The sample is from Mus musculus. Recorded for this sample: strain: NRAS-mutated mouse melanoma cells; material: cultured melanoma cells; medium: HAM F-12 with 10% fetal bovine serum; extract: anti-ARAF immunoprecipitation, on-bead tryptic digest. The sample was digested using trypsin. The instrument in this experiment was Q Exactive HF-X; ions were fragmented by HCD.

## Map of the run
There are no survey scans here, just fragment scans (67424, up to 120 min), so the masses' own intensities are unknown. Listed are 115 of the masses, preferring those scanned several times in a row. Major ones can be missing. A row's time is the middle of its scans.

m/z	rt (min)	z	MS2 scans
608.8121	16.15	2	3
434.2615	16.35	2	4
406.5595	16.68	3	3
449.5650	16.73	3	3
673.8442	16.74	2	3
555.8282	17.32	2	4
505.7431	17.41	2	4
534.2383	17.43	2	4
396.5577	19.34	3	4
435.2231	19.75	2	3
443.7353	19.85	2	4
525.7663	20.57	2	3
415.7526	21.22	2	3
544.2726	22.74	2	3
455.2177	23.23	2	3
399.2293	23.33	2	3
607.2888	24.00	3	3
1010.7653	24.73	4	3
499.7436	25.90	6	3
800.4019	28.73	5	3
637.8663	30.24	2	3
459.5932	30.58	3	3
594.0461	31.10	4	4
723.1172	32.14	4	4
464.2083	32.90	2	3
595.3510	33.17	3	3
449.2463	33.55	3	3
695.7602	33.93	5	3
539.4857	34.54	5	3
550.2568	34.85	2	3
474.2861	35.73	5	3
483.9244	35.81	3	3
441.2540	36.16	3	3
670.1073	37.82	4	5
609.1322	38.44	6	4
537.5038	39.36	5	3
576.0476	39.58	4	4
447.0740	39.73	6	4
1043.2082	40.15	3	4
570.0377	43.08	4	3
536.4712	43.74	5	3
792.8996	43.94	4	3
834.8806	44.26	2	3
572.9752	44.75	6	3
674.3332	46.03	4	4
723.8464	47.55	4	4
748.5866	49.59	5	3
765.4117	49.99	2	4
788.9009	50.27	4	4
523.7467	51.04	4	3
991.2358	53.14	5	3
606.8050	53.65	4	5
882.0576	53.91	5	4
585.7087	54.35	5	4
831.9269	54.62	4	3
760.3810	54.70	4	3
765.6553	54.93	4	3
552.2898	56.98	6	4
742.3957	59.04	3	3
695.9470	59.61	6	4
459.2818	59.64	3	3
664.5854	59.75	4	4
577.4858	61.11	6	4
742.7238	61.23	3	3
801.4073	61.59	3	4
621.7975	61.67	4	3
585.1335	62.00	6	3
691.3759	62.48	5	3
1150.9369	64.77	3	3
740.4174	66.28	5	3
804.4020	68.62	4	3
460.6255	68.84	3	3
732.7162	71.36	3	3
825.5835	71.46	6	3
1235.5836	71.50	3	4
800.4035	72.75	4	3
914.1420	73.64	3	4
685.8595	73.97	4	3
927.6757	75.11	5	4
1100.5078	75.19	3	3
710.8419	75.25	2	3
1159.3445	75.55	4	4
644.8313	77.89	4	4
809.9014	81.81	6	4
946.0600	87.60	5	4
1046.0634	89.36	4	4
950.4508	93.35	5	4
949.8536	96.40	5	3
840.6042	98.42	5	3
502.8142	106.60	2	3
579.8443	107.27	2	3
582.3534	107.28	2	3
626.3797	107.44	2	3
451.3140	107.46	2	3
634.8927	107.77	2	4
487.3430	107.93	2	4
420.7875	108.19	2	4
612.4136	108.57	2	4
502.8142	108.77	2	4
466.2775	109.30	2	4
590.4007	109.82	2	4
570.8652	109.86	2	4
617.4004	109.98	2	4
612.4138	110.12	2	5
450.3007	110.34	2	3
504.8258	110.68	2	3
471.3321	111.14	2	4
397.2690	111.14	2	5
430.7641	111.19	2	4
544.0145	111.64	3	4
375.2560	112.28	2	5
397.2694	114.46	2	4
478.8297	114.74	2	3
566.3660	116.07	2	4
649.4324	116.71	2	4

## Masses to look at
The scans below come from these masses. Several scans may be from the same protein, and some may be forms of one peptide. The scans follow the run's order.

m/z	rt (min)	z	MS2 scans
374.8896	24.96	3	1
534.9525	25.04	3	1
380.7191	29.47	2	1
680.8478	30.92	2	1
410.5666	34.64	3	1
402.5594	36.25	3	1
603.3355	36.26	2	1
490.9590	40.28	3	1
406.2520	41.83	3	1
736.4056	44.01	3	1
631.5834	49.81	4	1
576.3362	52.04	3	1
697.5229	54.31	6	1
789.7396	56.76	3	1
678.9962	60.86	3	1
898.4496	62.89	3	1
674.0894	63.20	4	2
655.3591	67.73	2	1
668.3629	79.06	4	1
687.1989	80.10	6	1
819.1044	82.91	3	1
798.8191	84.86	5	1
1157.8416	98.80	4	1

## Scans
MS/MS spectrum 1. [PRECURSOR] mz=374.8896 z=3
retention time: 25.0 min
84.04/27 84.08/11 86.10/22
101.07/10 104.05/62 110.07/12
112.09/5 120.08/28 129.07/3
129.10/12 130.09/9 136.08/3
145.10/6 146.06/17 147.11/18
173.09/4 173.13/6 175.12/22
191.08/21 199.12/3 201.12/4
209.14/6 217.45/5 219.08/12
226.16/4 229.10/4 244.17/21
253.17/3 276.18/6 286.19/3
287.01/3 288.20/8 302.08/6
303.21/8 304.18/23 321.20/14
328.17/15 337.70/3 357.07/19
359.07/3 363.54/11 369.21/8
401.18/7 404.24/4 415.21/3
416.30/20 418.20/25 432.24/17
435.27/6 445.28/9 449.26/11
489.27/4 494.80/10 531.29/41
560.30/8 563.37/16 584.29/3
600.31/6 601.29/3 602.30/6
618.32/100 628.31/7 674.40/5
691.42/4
Fragment ions:
ion	m/z
y1 +K	147.11
y2 +R	303.21
y3 +I	416.30
y4 +F	563.37
y5 +Q	691.42
b2 +RF	304.18
b3 +Q	432.24
b4 +Q	560.30
y1-H2O	129.10
y1-NH3	130.09
y2-NH3	286.19
y5-NH3	674.40
y5-NH3++	337.70
b3-NH3	415.21
a2	276.18
a3	404.24
parent-NH3+++	369.21
immonium Q-NH3	84.04
immonium K-NH3	84.08
immonium L/I	86.10
immonium Q	101.07
immonium R-NH3	112.09
immonium F	120.08
Leading candidate: RFQQFIRK - confident, 99%
Protein: Rho guanine nucleotide exchange factor 2 (Arhgef2, Q60875)

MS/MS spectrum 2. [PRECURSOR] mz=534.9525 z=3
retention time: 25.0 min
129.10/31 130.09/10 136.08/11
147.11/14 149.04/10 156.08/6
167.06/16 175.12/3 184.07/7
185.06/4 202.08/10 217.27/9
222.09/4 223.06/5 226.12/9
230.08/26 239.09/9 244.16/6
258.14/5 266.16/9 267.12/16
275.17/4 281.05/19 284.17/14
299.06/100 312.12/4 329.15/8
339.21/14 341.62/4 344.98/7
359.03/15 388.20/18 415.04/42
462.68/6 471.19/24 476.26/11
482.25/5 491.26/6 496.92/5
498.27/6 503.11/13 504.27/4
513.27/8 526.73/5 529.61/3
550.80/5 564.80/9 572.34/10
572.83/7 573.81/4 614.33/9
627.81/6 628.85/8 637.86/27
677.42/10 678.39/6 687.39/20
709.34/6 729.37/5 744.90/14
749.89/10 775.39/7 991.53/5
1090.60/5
Fragment ions:
ion	m/z
y1 +K	147.11
y2 +H	284.17
y9++	572.34
y10++ +M	637.86
y11++ +V	687.39
y12++ +D	744.90
b2 +ND	230.08
b3 +V	329.15
b6 +MIR	729.37
y1-H2O	129.10
y1-NH3	130.09
y2-H2O	266.16
y10-H2O++	628.85
y11-H2O++	678.39
b3-NH3	312.12
a2	202.08
immonium Y	136.08
Leading candidate: NDVMIRKEAYVHK - confident, 99%
Protein: Protein mago nashi homolog (Magoh, P61327) (or a close relative)

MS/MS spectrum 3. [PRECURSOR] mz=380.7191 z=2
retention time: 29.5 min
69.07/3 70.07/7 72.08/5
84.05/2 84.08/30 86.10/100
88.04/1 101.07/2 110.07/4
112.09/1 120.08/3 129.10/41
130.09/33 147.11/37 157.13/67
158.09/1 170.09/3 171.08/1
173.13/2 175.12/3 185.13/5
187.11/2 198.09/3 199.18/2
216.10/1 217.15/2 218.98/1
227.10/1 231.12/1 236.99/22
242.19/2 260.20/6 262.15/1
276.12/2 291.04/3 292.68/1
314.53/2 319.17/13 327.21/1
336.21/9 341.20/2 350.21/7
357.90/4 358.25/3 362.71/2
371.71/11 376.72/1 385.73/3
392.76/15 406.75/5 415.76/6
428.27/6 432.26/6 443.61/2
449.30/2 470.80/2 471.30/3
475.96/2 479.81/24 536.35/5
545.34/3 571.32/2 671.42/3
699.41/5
Fragment ions:
ion	m/z
y1 +R	175.12
y3 +GS	319.17
y4 +L	432.26
y5 +L	545.34
b2 +QS	216.10
y1-NH3	158.09
b2-H2O	198.09
a1	101.07
parent-H2O++	371.71
immonium Q-NH3	84.05
immonium L/I	86.10
immonium R-NH3	112.09
Leading candidate: QSLLGSR - confident, 98%
Protein: Rho guanine nucleotide exchange factor 2 (Arhgef2, Q60875)

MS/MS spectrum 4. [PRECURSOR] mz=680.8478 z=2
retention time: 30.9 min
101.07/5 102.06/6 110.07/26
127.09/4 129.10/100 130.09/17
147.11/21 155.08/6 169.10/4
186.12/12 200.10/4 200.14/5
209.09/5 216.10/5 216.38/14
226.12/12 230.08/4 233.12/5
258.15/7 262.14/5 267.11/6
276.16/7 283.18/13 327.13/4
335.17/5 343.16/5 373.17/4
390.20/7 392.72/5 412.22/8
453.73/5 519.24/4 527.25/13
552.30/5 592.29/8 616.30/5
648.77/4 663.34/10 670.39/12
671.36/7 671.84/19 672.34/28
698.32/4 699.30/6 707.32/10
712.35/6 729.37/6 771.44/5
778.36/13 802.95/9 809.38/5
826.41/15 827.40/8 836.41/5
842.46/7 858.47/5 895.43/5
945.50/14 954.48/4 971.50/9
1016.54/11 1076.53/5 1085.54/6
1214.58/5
Fragment ions:
ion	m/z
y1 +K	147.11
y2 +E	276.16
y3 +N	390.20
y4 +E	519.24
b6	729.37
b7 +L	842.46
b8 +E	971.50
b9 +N	1085.54
b10 +E	1214.58
y1-H2O	129.10
y1-NH3	130.09
y2-H2O	258.15
y3-NH3	373.17
b6-NH3	712.35
b8-NH3	954.48
a1	101.07
parent-H2O++	671.84
parent-NH3++	672.34
immonium E	102.06
Leading candidate: QMERALLENEK - confident, 99%
Protein: Moesin (Msn, P26041)

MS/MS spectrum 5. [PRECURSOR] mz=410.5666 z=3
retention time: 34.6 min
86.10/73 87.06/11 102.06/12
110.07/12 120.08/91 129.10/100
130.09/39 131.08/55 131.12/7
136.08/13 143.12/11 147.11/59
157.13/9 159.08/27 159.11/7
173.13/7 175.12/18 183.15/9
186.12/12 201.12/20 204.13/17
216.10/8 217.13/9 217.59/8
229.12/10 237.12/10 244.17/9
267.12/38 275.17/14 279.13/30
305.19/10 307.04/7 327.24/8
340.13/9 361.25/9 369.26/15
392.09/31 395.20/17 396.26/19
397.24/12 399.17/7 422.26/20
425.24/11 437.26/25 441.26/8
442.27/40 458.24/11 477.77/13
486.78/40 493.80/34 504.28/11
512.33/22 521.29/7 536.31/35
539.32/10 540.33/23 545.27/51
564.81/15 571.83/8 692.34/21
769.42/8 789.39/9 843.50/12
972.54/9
Fragment ions:
ion	m/z
y1 +K	147.11
y2 +G	204.13
y3 +A	275.17
y5++ +LV	244.17
y8 +AER	843.50
y8++	422.26
y9 +E	972.54
y9++	486.78
y10++ +V	536.31
y11++ +A	571.83
b2 +SA	159.08
y1-H2O	129.10
y1-NH3	130.09
y2-H2O	186.12
y9-H2O++	477.77
a2	131.08
RLV internal	369.26
immonium L/I	86.10
immonium E	102.06
Leading candidate: SAVEAERLVAGK - confident, 99%
Protein: Dolichyl-diphosphooligosaccharide--protein glycosyltransferase subunit 1 (Rpn1, Q91YQ5)

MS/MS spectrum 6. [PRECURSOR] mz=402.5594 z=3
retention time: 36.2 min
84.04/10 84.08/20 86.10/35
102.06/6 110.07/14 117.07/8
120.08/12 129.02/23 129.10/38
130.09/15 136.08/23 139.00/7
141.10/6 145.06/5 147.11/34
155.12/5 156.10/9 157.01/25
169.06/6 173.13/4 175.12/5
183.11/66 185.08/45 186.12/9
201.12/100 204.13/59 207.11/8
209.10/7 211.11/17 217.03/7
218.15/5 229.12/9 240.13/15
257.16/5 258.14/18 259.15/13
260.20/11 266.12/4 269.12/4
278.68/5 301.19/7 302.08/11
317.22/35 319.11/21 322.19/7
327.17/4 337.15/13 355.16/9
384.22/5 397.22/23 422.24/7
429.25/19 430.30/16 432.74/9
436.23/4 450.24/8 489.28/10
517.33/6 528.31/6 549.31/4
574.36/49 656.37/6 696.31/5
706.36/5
Fragment ions:
ion	m/z
y1 +K	147.11
y2 +A	218.15
y4 +PN	429.25
y5 +V	528.31
y6 +Q	656.37
y7++ +H	397.22
y8++ +A	432.74
y9++ +L	489.28
b2 +DI	229.12
y1-H2O	129.10
y1-NH3	130.09
b2-H2O	211.11
a2	201.12
LAH internal	322.19
AHQV internal	436.23
immonium Q-NH3	84.04
immonium K-NH3	84.08
immonium L/I	86.10
immonium H	110.07
Leading candidate: DILAHQVPNAK - confident, 99%
Protein: Ribosome biogenesis protein NOP53 (Nop53, Q8BK35)

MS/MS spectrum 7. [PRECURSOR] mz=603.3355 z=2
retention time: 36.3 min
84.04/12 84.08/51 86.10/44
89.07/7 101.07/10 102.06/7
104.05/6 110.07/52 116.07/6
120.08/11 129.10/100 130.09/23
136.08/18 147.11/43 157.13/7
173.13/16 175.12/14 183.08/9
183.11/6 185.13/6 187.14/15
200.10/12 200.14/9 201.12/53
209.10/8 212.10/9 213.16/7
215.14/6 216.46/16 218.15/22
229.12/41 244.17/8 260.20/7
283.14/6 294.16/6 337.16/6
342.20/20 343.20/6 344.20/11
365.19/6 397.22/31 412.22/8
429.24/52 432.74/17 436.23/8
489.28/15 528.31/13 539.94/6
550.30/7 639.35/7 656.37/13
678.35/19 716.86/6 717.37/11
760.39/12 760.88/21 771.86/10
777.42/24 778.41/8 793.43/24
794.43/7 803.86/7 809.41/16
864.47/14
Same neutral mass as scan 6, in a different charge state and at about the same time. Recurring here: that scan's y1, y2, y4, y5, y6, y7++, y8++ and y9++.
Fragment ions:
ion	m/z
y1 +K	147.11
y2 +A	218.15
y4 +PN	429.24
y5 +V	528.31
y6 +Q	656.37
y7 +H	793.43
y7++	397.22
y8 +A	864.47
y8++	432.74
y9++ +L	489.28
b2 +DI	229.12
b3 +L	342.20
b5 +AH	550.30
b6 +Q	678.35
b7 +V	777.42
y1-H2O	129.10
y1-NH3	130.09
y2-H2O	200.14
y4-NH3	412.22
y6-NH3	639.35
a2	201.12
LA-CO internal	157.13
LA internal	185.13
AH internal	209.10
PN internal	212.10
PNA internal	283.14
AHQ internal	337.16
HQV internal	365.19
AHQV internal	436.23
immonium Q-NH3	84.04
immonium K-NH3	84.08
immonium L/I	86.10
immonium Q	101.07
immonium H	110.07
Leading candidate: DILAHQVPNAK - confident, 99%
Protein: Ribosome biogenesis protein NOP53 (Nop53, Q8BK35)

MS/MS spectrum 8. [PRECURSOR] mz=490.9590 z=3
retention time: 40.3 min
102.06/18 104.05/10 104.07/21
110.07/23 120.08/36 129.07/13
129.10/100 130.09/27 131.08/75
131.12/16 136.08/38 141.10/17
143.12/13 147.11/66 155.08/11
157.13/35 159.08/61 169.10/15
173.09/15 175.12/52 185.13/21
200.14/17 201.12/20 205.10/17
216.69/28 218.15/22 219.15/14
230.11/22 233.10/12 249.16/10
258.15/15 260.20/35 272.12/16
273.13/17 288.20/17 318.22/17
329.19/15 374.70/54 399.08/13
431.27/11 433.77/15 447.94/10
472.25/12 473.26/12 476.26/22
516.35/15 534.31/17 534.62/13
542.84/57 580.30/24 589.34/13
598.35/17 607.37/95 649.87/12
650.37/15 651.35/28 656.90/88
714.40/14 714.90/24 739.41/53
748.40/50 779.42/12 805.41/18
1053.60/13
Against scan 5, the neutral mass is about 241.18 Da heavier. Shared peaks include that scan's b2 and y1. Shifted by that mass, divided by the ion's charge: scan 5's y3 to 516.35 (y5 here), y8++ to 542.84 (y10++ here), y9++ to 607.37 (y11++ here), y10++ to 656.90 (y12++ here).
Fragment ions:
ion	m/z
y1 +K	147.11
y2 +L	260.20
y5 +AGK	516.35
y10++	542.84
y11++ +E	607.37
y12++ +V	656.90
b2 +SA	159.08
b3 +V	258.15
y1-H2O	129.10
y1-NH3	130.09
a2	131.08
immonium E	102.06
Leading candidate: SAVEAERLVAGKLK - probable, 90%
Protein: Dolichyl-diphosphooligosaccharide--protein glycosyltransferase subunit 1 (Rpn1, Q91YQ5)

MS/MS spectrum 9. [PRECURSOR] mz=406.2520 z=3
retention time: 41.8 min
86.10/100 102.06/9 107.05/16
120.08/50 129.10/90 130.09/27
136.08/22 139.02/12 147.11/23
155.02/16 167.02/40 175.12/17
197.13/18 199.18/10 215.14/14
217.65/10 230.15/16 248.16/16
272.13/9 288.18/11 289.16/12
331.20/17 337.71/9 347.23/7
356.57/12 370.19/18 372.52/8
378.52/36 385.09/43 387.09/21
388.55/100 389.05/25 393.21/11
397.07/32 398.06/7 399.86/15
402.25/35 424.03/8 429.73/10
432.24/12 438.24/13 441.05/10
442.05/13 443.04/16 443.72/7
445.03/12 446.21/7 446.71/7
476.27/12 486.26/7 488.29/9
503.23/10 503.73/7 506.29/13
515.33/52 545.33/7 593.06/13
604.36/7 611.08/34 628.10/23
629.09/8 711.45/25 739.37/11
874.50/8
Fragment ions:
ion	m/z
y1 +R	175.12
y2 +N	289.16
y3 +I	402.25
y4 +L	515.33
y6 +PV	711.45
b2 +IT	215.14
b4 +KY	506.29
y2-NH3	272.13
b2-H2O	197.13
b4-H2O	488.29
TKY internal	393.21
immonium L/I	86.10
immonium Y	136.08
Leading candidate: ITKYPVLINR - confident, 99%
Protein: Rho guanine nucleotide exchange factor 2 (Arhgef2, Q60875)

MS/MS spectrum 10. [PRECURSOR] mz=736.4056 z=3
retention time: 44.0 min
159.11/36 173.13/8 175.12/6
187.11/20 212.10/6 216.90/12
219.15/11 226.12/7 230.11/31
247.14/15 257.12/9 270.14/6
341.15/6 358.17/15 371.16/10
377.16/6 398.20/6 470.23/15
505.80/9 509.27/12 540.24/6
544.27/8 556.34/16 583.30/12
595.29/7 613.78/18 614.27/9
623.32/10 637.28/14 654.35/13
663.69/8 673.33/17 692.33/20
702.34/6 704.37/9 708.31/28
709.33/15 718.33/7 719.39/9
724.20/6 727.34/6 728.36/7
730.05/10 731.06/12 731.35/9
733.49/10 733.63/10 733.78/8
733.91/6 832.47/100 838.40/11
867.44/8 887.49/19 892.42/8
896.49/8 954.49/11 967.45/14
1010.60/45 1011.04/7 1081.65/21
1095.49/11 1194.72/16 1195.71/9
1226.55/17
Fragment ions:
ion	m/z
y5	556.34
y9	1010.60
y9++	505.80
y10 +A	1081.65
y11 +I	1194.72
y16++	832.47
y17++ +Q	896.49
b2 +SV	187.11
b5 +TQQ	544.27
y17-H2O++	887.49
b3-H2O	270.14
b4-H2O	398.20
b6-H2O	623.32
a2	159.11
TQQ internal	358.17
PGSE internal	371.16
PGSEV internal	470.23
Leading candidate: SVTQQPGSEVIAPQKTPAQLK - probable, 90%
Protein: Valine--tRNA ligase (Vars1, Q9Z1Q9)

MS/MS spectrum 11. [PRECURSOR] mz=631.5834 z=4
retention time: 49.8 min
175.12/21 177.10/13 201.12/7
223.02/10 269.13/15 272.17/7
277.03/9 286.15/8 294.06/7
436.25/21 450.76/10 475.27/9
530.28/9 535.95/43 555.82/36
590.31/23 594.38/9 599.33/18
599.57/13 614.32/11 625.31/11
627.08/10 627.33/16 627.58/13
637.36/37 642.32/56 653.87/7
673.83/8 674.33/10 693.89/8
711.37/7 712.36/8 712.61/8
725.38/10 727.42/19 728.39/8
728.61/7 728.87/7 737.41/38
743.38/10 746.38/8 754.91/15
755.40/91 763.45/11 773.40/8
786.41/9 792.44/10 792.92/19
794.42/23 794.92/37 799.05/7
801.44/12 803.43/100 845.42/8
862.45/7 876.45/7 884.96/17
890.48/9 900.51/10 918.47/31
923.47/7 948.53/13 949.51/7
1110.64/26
Fragment ions:
ion	m/z
y1 +R	175.12
y4 +GSR	475.27
y11++	653.87
y11+++	436.25
y13++ +SD	754.91
y14++ +P	803.43
y14+++	535.95
y15++ +Y	884.96
y15+++	590.31
y21++++	599.33
b2 +ER	286.15
b6	642.32
b7 +I	755.40
b8 +Y	918.47
y13-NH3++	746.38
y14-H2O++	794.42
y14-NH3++	794.92
y15-NH3++	876.45
b2-NH3	269.13
a7	727.42
a8	890.48
parent-H2O++++	627.08
parent-NH3++++	627.33
SL internal	201.12
parent-NH3++++ isotope	627.58
Leading candidate: ERPTSAIYPSDSFRQSLLGSRR - probable, 90%
Protein: Rho guanine nucleotide exchange factor 2 (Arhgef2, Q60875)

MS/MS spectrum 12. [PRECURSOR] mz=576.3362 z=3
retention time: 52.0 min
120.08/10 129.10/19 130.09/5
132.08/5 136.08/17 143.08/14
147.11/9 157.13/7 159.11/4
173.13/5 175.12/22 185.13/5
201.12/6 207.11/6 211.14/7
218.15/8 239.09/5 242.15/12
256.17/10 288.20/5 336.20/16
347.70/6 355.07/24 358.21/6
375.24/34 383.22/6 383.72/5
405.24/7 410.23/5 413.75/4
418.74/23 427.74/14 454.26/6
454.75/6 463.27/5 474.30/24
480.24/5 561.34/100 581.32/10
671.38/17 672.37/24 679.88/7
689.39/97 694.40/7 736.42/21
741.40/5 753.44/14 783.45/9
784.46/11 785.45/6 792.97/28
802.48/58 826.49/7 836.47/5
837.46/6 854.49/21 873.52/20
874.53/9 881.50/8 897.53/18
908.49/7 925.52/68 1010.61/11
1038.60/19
Fragment ions:
ion	m/z
y1 +R	175.12
y2 +L	288.20
y3 +S	375.24
y4 +V	474.30
y5 +S	561.34
y6 +Q	689.39
y7 +L	802.48
y8 +A	873.52
y12++	679.88
y13++ +L	736.42
y14++ +L	792.97
b2 +AA	143.08
b3 +L	256.17
b7	753.44
b8 +T	854.49
b8++	427.74
b9 +A	925.52
b9++	463.27
b10 +L	1038.60
y3-NH3	358.21
y6-H2O	671.38
y6-NH3	672.37
y6-H2O++	336.20
y7-H2O	784.46
y7-NH3	785.45
b8-H2O	836.47
b8-NH3	837.46
b8-H2O++	418.74
b9-NH3	908.49
b9-H2O++	454.26
b9-NH3++	454.75
a8	826.49
a9	897.53
a10	1010.61
AL-CO internal	157.13
SL-CO internal	173.13
AL internal	185.13
SL internal	201.12
LQ internal	242.15
Leading candidate: AALLRNNTALQSVSLR - confident, 99%
Protein: Rho guanine nucleotide exchange factor 2 (Arhgef2, Q60875)

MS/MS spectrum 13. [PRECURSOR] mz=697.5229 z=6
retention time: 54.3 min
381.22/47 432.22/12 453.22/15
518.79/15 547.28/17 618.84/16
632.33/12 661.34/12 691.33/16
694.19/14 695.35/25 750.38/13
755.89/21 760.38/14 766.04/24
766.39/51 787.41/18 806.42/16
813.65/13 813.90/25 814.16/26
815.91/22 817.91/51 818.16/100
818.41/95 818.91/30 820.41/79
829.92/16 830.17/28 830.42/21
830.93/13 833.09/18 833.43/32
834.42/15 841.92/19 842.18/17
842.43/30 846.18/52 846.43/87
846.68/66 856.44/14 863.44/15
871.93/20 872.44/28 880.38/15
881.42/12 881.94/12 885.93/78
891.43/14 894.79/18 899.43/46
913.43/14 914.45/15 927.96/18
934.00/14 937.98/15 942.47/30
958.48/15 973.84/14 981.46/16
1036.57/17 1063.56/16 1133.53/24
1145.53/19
Fragment ions: none
Leading candidate: not identified

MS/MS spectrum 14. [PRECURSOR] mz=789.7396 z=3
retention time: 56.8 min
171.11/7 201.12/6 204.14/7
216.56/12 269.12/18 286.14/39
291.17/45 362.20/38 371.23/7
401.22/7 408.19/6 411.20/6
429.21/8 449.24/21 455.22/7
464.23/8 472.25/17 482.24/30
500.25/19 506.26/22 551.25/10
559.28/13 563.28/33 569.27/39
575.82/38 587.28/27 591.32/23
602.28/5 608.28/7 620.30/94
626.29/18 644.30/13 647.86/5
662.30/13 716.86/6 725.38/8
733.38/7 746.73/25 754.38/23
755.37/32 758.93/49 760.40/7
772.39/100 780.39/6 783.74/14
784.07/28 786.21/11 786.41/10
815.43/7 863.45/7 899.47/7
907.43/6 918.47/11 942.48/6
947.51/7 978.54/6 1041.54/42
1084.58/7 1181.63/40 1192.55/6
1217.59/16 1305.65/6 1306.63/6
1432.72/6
Compared with scan 11, this peptide measures about 156.11 Da lighter. Shared peaks include scan 11's b8. Shifted by that mass, divided by the ion's charge: that scan's y11++ to 575.82 (y10++ here), y14++ to 725.38 (y13++ here).
Fragment ions:
ion	m/z
y10++	575.82
y13++ +PSD	725.38
y15++ +IY	863.45
y17++ +SA	942.48
y19++ +PT	1041.54
y20+++ +R	746.73
b5++	286.14
b8 +AIY	918.47
b11 +PSD	1217.59
y13-NH3	1432.72
y13-NH3++	716.86
b2-NH3	269.12
b12-NH3++	644.30
parent-H2O+++	783.74
parent-NH3+++	784.07
SLLG internal	371.23
Leading candidate: ERPTSAIYPSDSFRQSLLGSR - probable, 90%
Protein: Rho guanine nucleotide exchange factor 2 (Arhgef2, Q60875)

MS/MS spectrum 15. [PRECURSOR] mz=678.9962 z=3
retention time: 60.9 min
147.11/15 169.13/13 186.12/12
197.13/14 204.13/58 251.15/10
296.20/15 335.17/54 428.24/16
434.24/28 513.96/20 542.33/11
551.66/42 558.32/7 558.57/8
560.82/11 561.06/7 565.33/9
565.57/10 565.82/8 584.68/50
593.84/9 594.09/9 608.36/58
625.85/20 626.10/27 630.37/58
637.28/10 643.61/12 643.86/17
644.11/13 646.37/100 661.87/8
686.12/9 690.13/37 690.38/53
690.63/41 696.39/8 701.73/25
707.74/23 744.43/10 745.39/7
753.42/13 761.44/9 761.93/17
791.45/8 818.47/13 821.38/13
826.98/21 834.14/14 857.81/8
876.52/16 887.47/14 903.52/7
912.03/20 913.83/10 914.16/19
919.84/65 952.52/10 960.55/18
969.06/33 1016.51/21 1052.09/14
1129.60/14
Fragment ions:
ion	m/z
y1 +K	147.11
y2 +G	204.13
y2-H2O	186.12
y6-NH3	608.36
Leading candidate: (ac)-MESDFYLRYYVGHKGK - possible, 60%
Protein: Protein mago nashi homolog (Magoh, P61327), if the peptide is right

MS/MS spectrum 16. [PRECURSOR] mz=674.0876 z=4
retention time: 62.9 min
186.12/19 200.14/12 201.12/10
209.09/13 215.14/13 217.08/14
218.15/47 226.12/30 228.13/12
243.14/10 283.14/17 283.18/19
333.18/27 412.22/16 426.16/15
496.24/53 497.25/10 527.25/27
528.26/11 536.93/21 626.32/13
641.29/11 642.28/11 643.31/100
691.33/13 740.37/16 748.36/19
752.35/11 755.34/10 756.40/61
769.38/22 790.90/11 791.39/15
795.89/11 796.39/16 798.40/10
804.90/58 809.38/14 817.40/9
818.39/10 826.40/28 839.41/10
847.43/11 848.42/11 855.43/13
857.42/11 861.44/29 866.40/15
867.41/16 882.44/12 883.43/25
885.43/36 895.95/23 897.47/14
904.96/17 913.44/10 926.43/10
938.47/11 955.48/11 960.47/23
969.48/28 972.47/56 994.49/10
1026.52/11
Fragment ions:
ion	m/z
y2 +AK	218.15
y3 +D	333.18
y4 +Y	496.24
y5 +F	643.31
y6 +L	756.40
y7 +E	885.43
y8 +S	972.47
b2 +IN	228.13
b11++	626.32
b13++ +VE	740.37
b14++ +E	804.90
b14+++	536.93
b15++ +I	861.44
b16++ +S	904.96
b17++ +E	969.48
y2-NH3	201.12
b8-H2O	839.41
b14-H2O++	795.89
b14-NH3++	796.39
b16-H2O++	895.95
b17-H2O++	960.47
a2	200.14
GK internal	186.12
SE internal	217.08
FYD internal	426.16
Leading candidate: INGKDSIEKEHVEEISELFYDAK - confident, 99%
Protein: RuvB-like 1 (Ruvbl1, P60122)

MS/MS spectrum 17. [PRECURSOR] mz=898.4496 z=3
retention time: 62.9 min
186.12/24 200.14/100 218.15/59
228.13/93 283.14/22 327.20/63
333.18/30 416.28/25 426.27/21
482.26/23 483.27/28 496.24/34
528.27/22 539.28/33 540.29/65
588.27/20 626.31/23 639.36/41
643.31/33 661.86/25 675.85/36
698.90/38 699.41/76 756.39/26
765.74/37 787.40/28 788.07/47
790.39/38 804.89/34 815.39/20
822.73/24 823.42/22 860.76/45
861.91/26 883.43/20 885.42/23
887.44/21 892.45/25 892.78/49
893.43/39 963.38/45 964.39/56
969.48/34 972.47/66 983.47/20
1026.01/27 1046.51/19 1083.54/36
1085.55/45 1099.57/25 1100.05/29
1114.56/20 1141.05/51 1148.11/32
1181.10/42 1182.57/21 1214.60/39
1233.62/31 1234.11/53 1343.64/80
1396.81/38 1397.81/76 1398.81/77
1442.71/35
Same neutral mass as scan 16, at another charge and at about the same time. The peaks in common include that scan's b17++, y2, y3, y4, y5, y6, y7 and y8.
Fragment ions:
ion	m/z
y2 +AK	218.15
y3 +D	333.18
y4 +Y	496.24
y5 +F	643.31
y6 +L	756.39
y7 +E	885.42
y8 +S	972.47
y9 +I	1085.55
y10 +E	1214.60
y11 +E	1343.64
y12 +V	1442.71
y13++ +H	790.39
y16++ +EKE	983.47
y18++ +SI	1083.54
y19++ +D	1141.05
y21++ +GK	1233.62
y22+++ +N	860.76
b2 +IN	228.13
b5 +GKD	528.27
b10	1114.56
b11++ +H	626.31
b12++ +V	675.85
b14++ +EE	804.89
b17++ +ISE	969.48
b18++ +L	1026.01
b19++ +F	1099.57
b20++ +Y	1181.10
a2	200.14
parent-H2O+++	892.45
parent-NH3+++	892.78
GK internal	186.12
y21++ isotope	1234.11
Leading candidate: INGKDSIEKEHVEEISELFYDAK - confident, 99%
Protein: RuvB-like 1 (Ruvbl1, P60122)

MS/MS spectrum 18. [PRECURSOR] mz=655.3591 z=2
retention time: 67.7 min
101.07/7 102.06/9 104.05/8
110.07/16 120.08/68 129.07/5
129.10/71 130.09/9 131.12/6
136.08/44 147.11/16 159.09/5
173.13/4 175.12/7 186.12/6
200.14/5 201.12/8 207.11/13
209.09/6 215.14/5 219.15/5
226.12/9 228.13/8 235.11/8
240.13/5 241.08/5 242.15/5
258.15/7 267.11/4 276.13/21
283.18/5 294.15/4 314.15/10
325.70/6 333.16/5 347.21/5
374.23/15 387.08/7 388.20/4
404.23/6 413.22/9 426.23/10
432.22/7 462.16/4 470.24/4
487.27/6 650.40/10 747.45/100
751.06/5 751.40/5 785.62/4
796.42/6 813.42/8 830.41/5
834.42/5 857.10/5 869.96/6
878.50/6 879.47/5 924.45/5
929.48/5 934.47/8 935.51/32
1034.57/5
Fragment ions:
ion	m/z
y1 +R	175.12
y6	650.40
y6++	325.70
y7 +P	747.45
y7++	374.23
y8 +M	878.50
y9 +G	935.51
b2 +AG	129.07
b3 +F	276.13
b5 +VG	432.22
a2	101.07
a5	404.23
immonium M	104.05
immonium F	120.08
Leading candidate: AGFVGMPPPALPR - confident, 99%
Protein: Rho guanine nucleotide exchange factor 2 (Arhgef2, Q60875)

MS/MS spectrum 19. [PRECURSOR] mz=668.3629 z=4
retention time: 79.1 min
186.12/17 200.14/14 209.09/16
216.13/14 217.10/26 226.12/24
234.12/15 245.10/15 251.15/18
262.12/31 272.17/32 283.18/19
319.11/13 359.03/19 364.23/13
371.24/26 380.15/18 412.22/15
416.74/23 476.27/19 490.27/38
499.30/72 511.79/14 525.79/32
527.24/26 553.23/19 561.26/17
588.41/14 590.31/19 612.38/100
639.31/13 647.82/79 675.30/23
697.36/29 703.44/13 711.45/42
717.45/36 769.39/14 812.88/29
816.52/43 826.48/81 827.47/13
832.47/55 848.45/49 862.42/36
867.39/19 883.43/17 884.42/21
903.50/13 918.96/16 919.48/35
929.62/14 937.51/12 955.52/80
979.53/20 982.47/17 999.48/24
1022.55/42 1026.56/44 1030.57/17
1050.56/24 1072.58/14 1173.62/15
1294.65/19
Fragment ions:
ion	m/z
y5	588.41
y6 +E	717.45
y7 +V	816.52
y8 +I	929.62
y19++	1022.55
y2-H2O	216.13
b14-H2O++	697.36
b17-H2O++	812.88
b18-H2O++	862.42
b19-H2O++	918.96
Leading candidate: QAASGLVGQENAREACGVIVELIKSK - possible, 60%
Protein: RuvB-like 1 (Ruvbl1, P60122), if the peptide is right

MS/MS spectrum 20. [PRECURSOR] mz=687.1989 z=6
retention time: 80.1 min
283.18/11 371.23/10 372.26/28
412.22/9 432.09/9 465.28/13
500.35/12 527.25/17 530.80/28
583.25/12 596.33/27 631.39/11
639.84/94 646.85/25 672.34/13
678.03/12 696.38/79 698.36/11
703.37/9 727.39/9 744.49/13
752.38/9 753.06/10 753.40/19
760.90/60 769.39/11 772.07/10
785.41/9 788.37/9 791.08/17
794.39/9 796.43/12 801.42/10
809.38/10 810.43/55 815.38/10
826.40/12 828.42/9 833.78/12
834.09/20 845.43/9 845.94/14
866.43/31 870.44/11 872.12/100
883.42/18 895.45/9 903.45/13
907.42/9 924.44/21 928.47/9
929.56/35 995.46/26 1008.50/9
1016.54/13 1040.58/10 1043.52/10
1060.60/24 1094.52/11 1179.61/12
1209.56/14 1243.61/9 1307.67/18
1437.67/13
Fragment ions:
ion	m/z
y3 +PKK	372.26
y4 +K	500.35
y5 +M	631.39
y6 +L	744.49
y8 +GQ	929.56
y8++	465.28
y9 +M	1060.60
y9++	530.80
y10++ +M	596.33
y11++ +S	639.84
y12++ +L	696.38
b3 +KEI	371.23
b6 +IQD	727.39
b9 +VTL	1040.58
b11++ +HD	646.85
b13++ +LD	760.90
b14++ +V	810.43
b15++ +A	845.94
b18++ +NAR	1016.54
b18+++	678.03
b20+++ +PQ	753.06
b21+++ +G	772.07
b22+++ +G	791.08
b23+++ +Q	833.78
b24++ +D	1307.67
b24+++	872.12
b13-NH3++	752.38
b14-H2O++	801.42
PQGGQD internal	583.25
b20+++ isotope	753.40
Leading candidate: KEIIQDVTLHDLDVANARPQGGQDILSMMGQLMKPKK - confident, 99%
Protein: RuvB-like 1 (Ruvbl1, P60122)

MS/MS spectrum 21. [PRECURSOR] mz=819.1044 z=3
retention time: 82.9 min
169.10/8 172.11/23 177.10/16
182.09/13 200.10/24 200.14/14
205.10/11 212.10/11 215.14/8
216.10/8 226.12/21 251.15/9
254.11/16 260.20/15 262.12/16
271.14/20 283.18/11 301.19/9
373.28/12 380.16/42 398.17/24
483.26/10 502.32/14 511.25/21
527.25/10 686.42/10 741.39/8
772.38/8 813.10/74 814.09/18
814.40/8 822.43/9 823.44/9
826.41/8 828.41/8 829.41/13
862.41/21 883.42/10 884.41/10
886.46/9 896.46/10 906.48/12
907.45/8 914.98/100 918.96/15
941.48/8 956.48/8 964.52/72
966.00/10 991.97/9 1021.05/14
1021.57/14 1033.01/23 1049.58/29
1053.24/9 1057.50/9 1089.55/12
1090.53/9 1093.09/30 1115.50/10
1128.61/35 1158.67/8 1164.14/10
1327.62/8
Fragment ions:
ion	m/z
y2 +IK	260.20
y3 +L	373.28
y4 +E	502.32
y16++	886.46
y17++ +G	914.98
y18++ +V	964.52
y19++ +L	1021.05
y20++ +G	1049.58
y21++ +S	1093.09
y22++ +A	1128.61
y23++ +A	1164.14
b2 +QA	200.10
b3 +A	271.14
b10	941.48
y17-NH3++	906.48
b2-H2O	182.09
b3-NH3	254.11
b5-NH3	398.17
b6-NH3	511.25
b18-H2O++	862.41
b19-H2O++	918.96
b21-H2O++	1033.01
b22-H2O++	1089.55
a2	172.11
parent-H2O+++	813.10
ASG internal	216.10
Leading candidate: QAASGLVGQENAREACGVIVELIK - confident, 99%
Protein: RuvB-like 1 (Ruvbl1, P60122)

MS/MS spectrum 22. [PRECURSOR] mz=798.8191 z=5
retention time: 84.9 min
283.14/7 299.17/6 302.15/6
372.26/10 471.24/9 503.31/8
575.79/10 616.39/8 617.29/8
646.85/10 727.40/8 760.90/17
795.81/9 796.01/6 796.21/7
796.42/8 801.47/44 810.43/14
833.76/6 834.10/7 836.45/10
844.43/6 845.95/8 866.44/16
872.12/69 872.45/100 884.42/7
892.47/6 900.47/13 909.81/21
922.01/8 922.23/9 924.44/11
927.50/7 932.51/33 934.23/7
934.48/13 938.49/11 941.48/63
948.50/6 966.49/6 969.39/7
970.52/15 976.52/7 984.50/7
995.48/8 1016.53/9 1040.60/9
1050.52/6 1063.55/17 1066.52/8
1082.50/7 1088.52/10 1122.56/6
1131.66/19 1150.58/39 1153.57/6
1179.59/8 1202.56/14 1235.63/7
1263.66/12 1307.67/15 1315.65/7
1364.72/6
Relative to scan 20, the neutral mass is about 128.09 Da lighter. The peaks in common include that scan's b9, b11++, b13++, b14++, b15++, b18++, b24++ and b24+++. Moved by the same mass: scan 20's y4 to 372.26 (y3 here), y5 to 503.31 (y4 here), y6 to 616.39 (y5 here), y8 to 801.47 (y7 here), y9 to 932.51 (y8 here).
Fragment ions:
ion	m/z
y3 +KPK	372.26
y4 +M	503.31
y5 +L	616.39
y7 +GQ	801.47
y8 +M	932.51
y9 +M	1063.55
y10 +S	1150.58
y10++	575.79
y11 +L	1263.66
y23++	1235.63
b6	727.40
b8 +VT	927.50
b9 +L	1040.60
b11++ +HD	646.85
b13++ +LD	760.90
b14++ +V	810.43
b15++ +A	845.95
b17++ +NA	938.49
b18++ +R	1016.53
b23+++	833.76
b24++ +D	1307.67
b24+++	872.12
b25+++ +I	909.81
b27+++ +LS	976.52
GQL internal	299.17
Leading candidate: KEIIQDVTLHDLDVANARPQGGQDILSMMGQLMKPK - confident, 99%
Protein: RuvB-like 1 (Ruvbl1, P60122)

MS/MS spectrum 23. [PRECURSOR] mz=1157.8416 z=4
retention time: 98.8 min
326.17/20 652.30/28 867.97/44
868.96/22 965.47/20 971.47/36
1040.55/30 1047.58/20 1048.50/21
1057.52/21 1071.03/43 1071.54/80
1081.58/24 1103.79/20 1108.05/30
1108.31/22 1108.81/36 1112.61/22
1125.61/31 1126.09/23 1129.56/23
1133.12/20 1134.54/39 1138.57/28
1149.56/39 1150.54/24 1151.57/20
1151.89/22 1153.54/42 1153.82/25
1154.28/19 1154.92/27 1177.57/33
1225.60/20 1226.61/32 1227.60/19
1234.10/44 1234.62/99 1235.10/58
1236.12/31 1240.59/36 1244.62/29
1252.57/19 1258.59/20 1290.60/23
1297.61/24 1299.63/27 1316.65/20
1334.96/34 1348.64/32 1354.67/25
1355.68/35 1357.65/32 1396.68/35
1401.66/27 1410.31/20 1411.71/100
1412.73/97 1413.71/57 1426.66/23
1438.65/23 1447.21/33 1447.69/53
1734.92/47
Fragment ions:
ion	m/z
y12	1411.71
y15 +PLI	1734.92
y15++	867.97
b18++	1071.03
b21++ +PDN	1234.10
b24++ +PLD	1396.68
b25++ +T	1447.21
b18++ isotope	1071.54
Leading candidate: AKPGPQDIIERPFYDLWNPDNPLDTPLIGQDAFFLEQTKK selected as M+1 - possible, 40% / AKPGPQDIIERPFYDLWNPDN(deam)PLDTPLIGQDAFFLEQTKK - unlikely, 5%
Protein: Ribosome biogenesis protein NOP53 (Nop53, Q8BK35), if the peptide is right

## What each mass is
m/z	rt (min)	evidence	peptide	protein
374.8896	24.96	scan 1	RFQQFIRK	Arhgef2
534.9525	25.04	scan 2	NDVMIRKEAYVHK	Magoh (or a close relative)
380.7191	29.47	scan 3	QSLLGSR	Arhgef2
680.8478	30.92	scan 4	QMERALLENEK	Msn
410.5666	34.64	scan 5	SAVEAERLVAGK	Rpn1
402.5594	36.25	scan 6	DILAHQVPNAK	Nop53
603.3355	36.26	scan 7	DILAHQVPNAK	Nop53
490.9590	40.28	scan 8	SAVEAERLVAGKLK	Rpn1
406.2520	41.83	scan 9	ITKYPVLINR	Arhgef2
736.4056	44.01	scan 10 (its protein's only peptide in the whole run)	SVTQQPGSEVIAPQKTPAQLK	Vars1 (rests on one peptide)
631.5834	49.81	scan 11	ERPTSAIYPSDSFRQSLLGSRR	Arhgef2
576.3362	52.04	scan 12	AALLRNNTALQSVSLR	Arhgef2
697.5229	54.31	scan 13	not assigned	-
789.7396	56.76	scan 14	ERPTSAIYPSDSFRQSLLGSR	Arhgef2
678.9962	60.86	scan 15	(ac)-MESDFYLRYYVGHKGK (uncertain)	Magoh, if the peptide is right
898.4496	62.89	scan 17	INGKDSIEKEHVEEISELFYDAK	Ruvbl1
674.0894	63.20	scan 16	INGKDSIEKEHVEEISELFYDAK	Ruvbl1
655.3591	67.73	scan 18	AGFVGMPPPALPR	Arhgef2
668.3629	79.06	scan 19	QAASGLVGQENAREACGVIVELIKSK (uncertain)	Ruvbl1, if the peptide is right
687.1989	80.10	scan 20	KEIIQDVTLHDLDVANARPQGGQDILSMMGQLMKPKK	Ruvbl1
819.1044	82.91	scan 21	QAASGLVGQENAREACGVIVELIK	Ruvbl1
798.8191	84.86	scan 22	KEIIQDVTLHDLDVANARPQGGQDILSMMGQLMKPK	Ruvbl1
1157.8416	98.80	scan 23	AKPGPQDIIERPFYDLWNPDNPLDTPLIGQDAFFLEQTKK selected as M+1 (only a guess)	Nop53, if the peptide is right

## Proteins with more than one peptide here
- Scans 1, 3, 9, 11, 12, 14 and 18: 7 peptides of Rho guanine nucleotide exchange factor 2 (Arhgef2, Q60875). These scans cover residues 96-111, 118-139, 362-369, 392-401 and 627-639 of its 985 residues.
- Scans 5 and 8: 2 peptides of Dolichyl-diphosphooligosaccharide--protein glycosyltransferase subunit 1 (Rpn1, Q91YQ5). These scans cover residues 566-579 of its 608 residues.
- Scans 16, 17, 20, 21 and 22: 4 peptides of RuvB-like 1 (Ruvbl1, P60122). These scans cover residues 34-57, 232-268 and 419-441 of its 456 residues. Scan 19 may belong here too.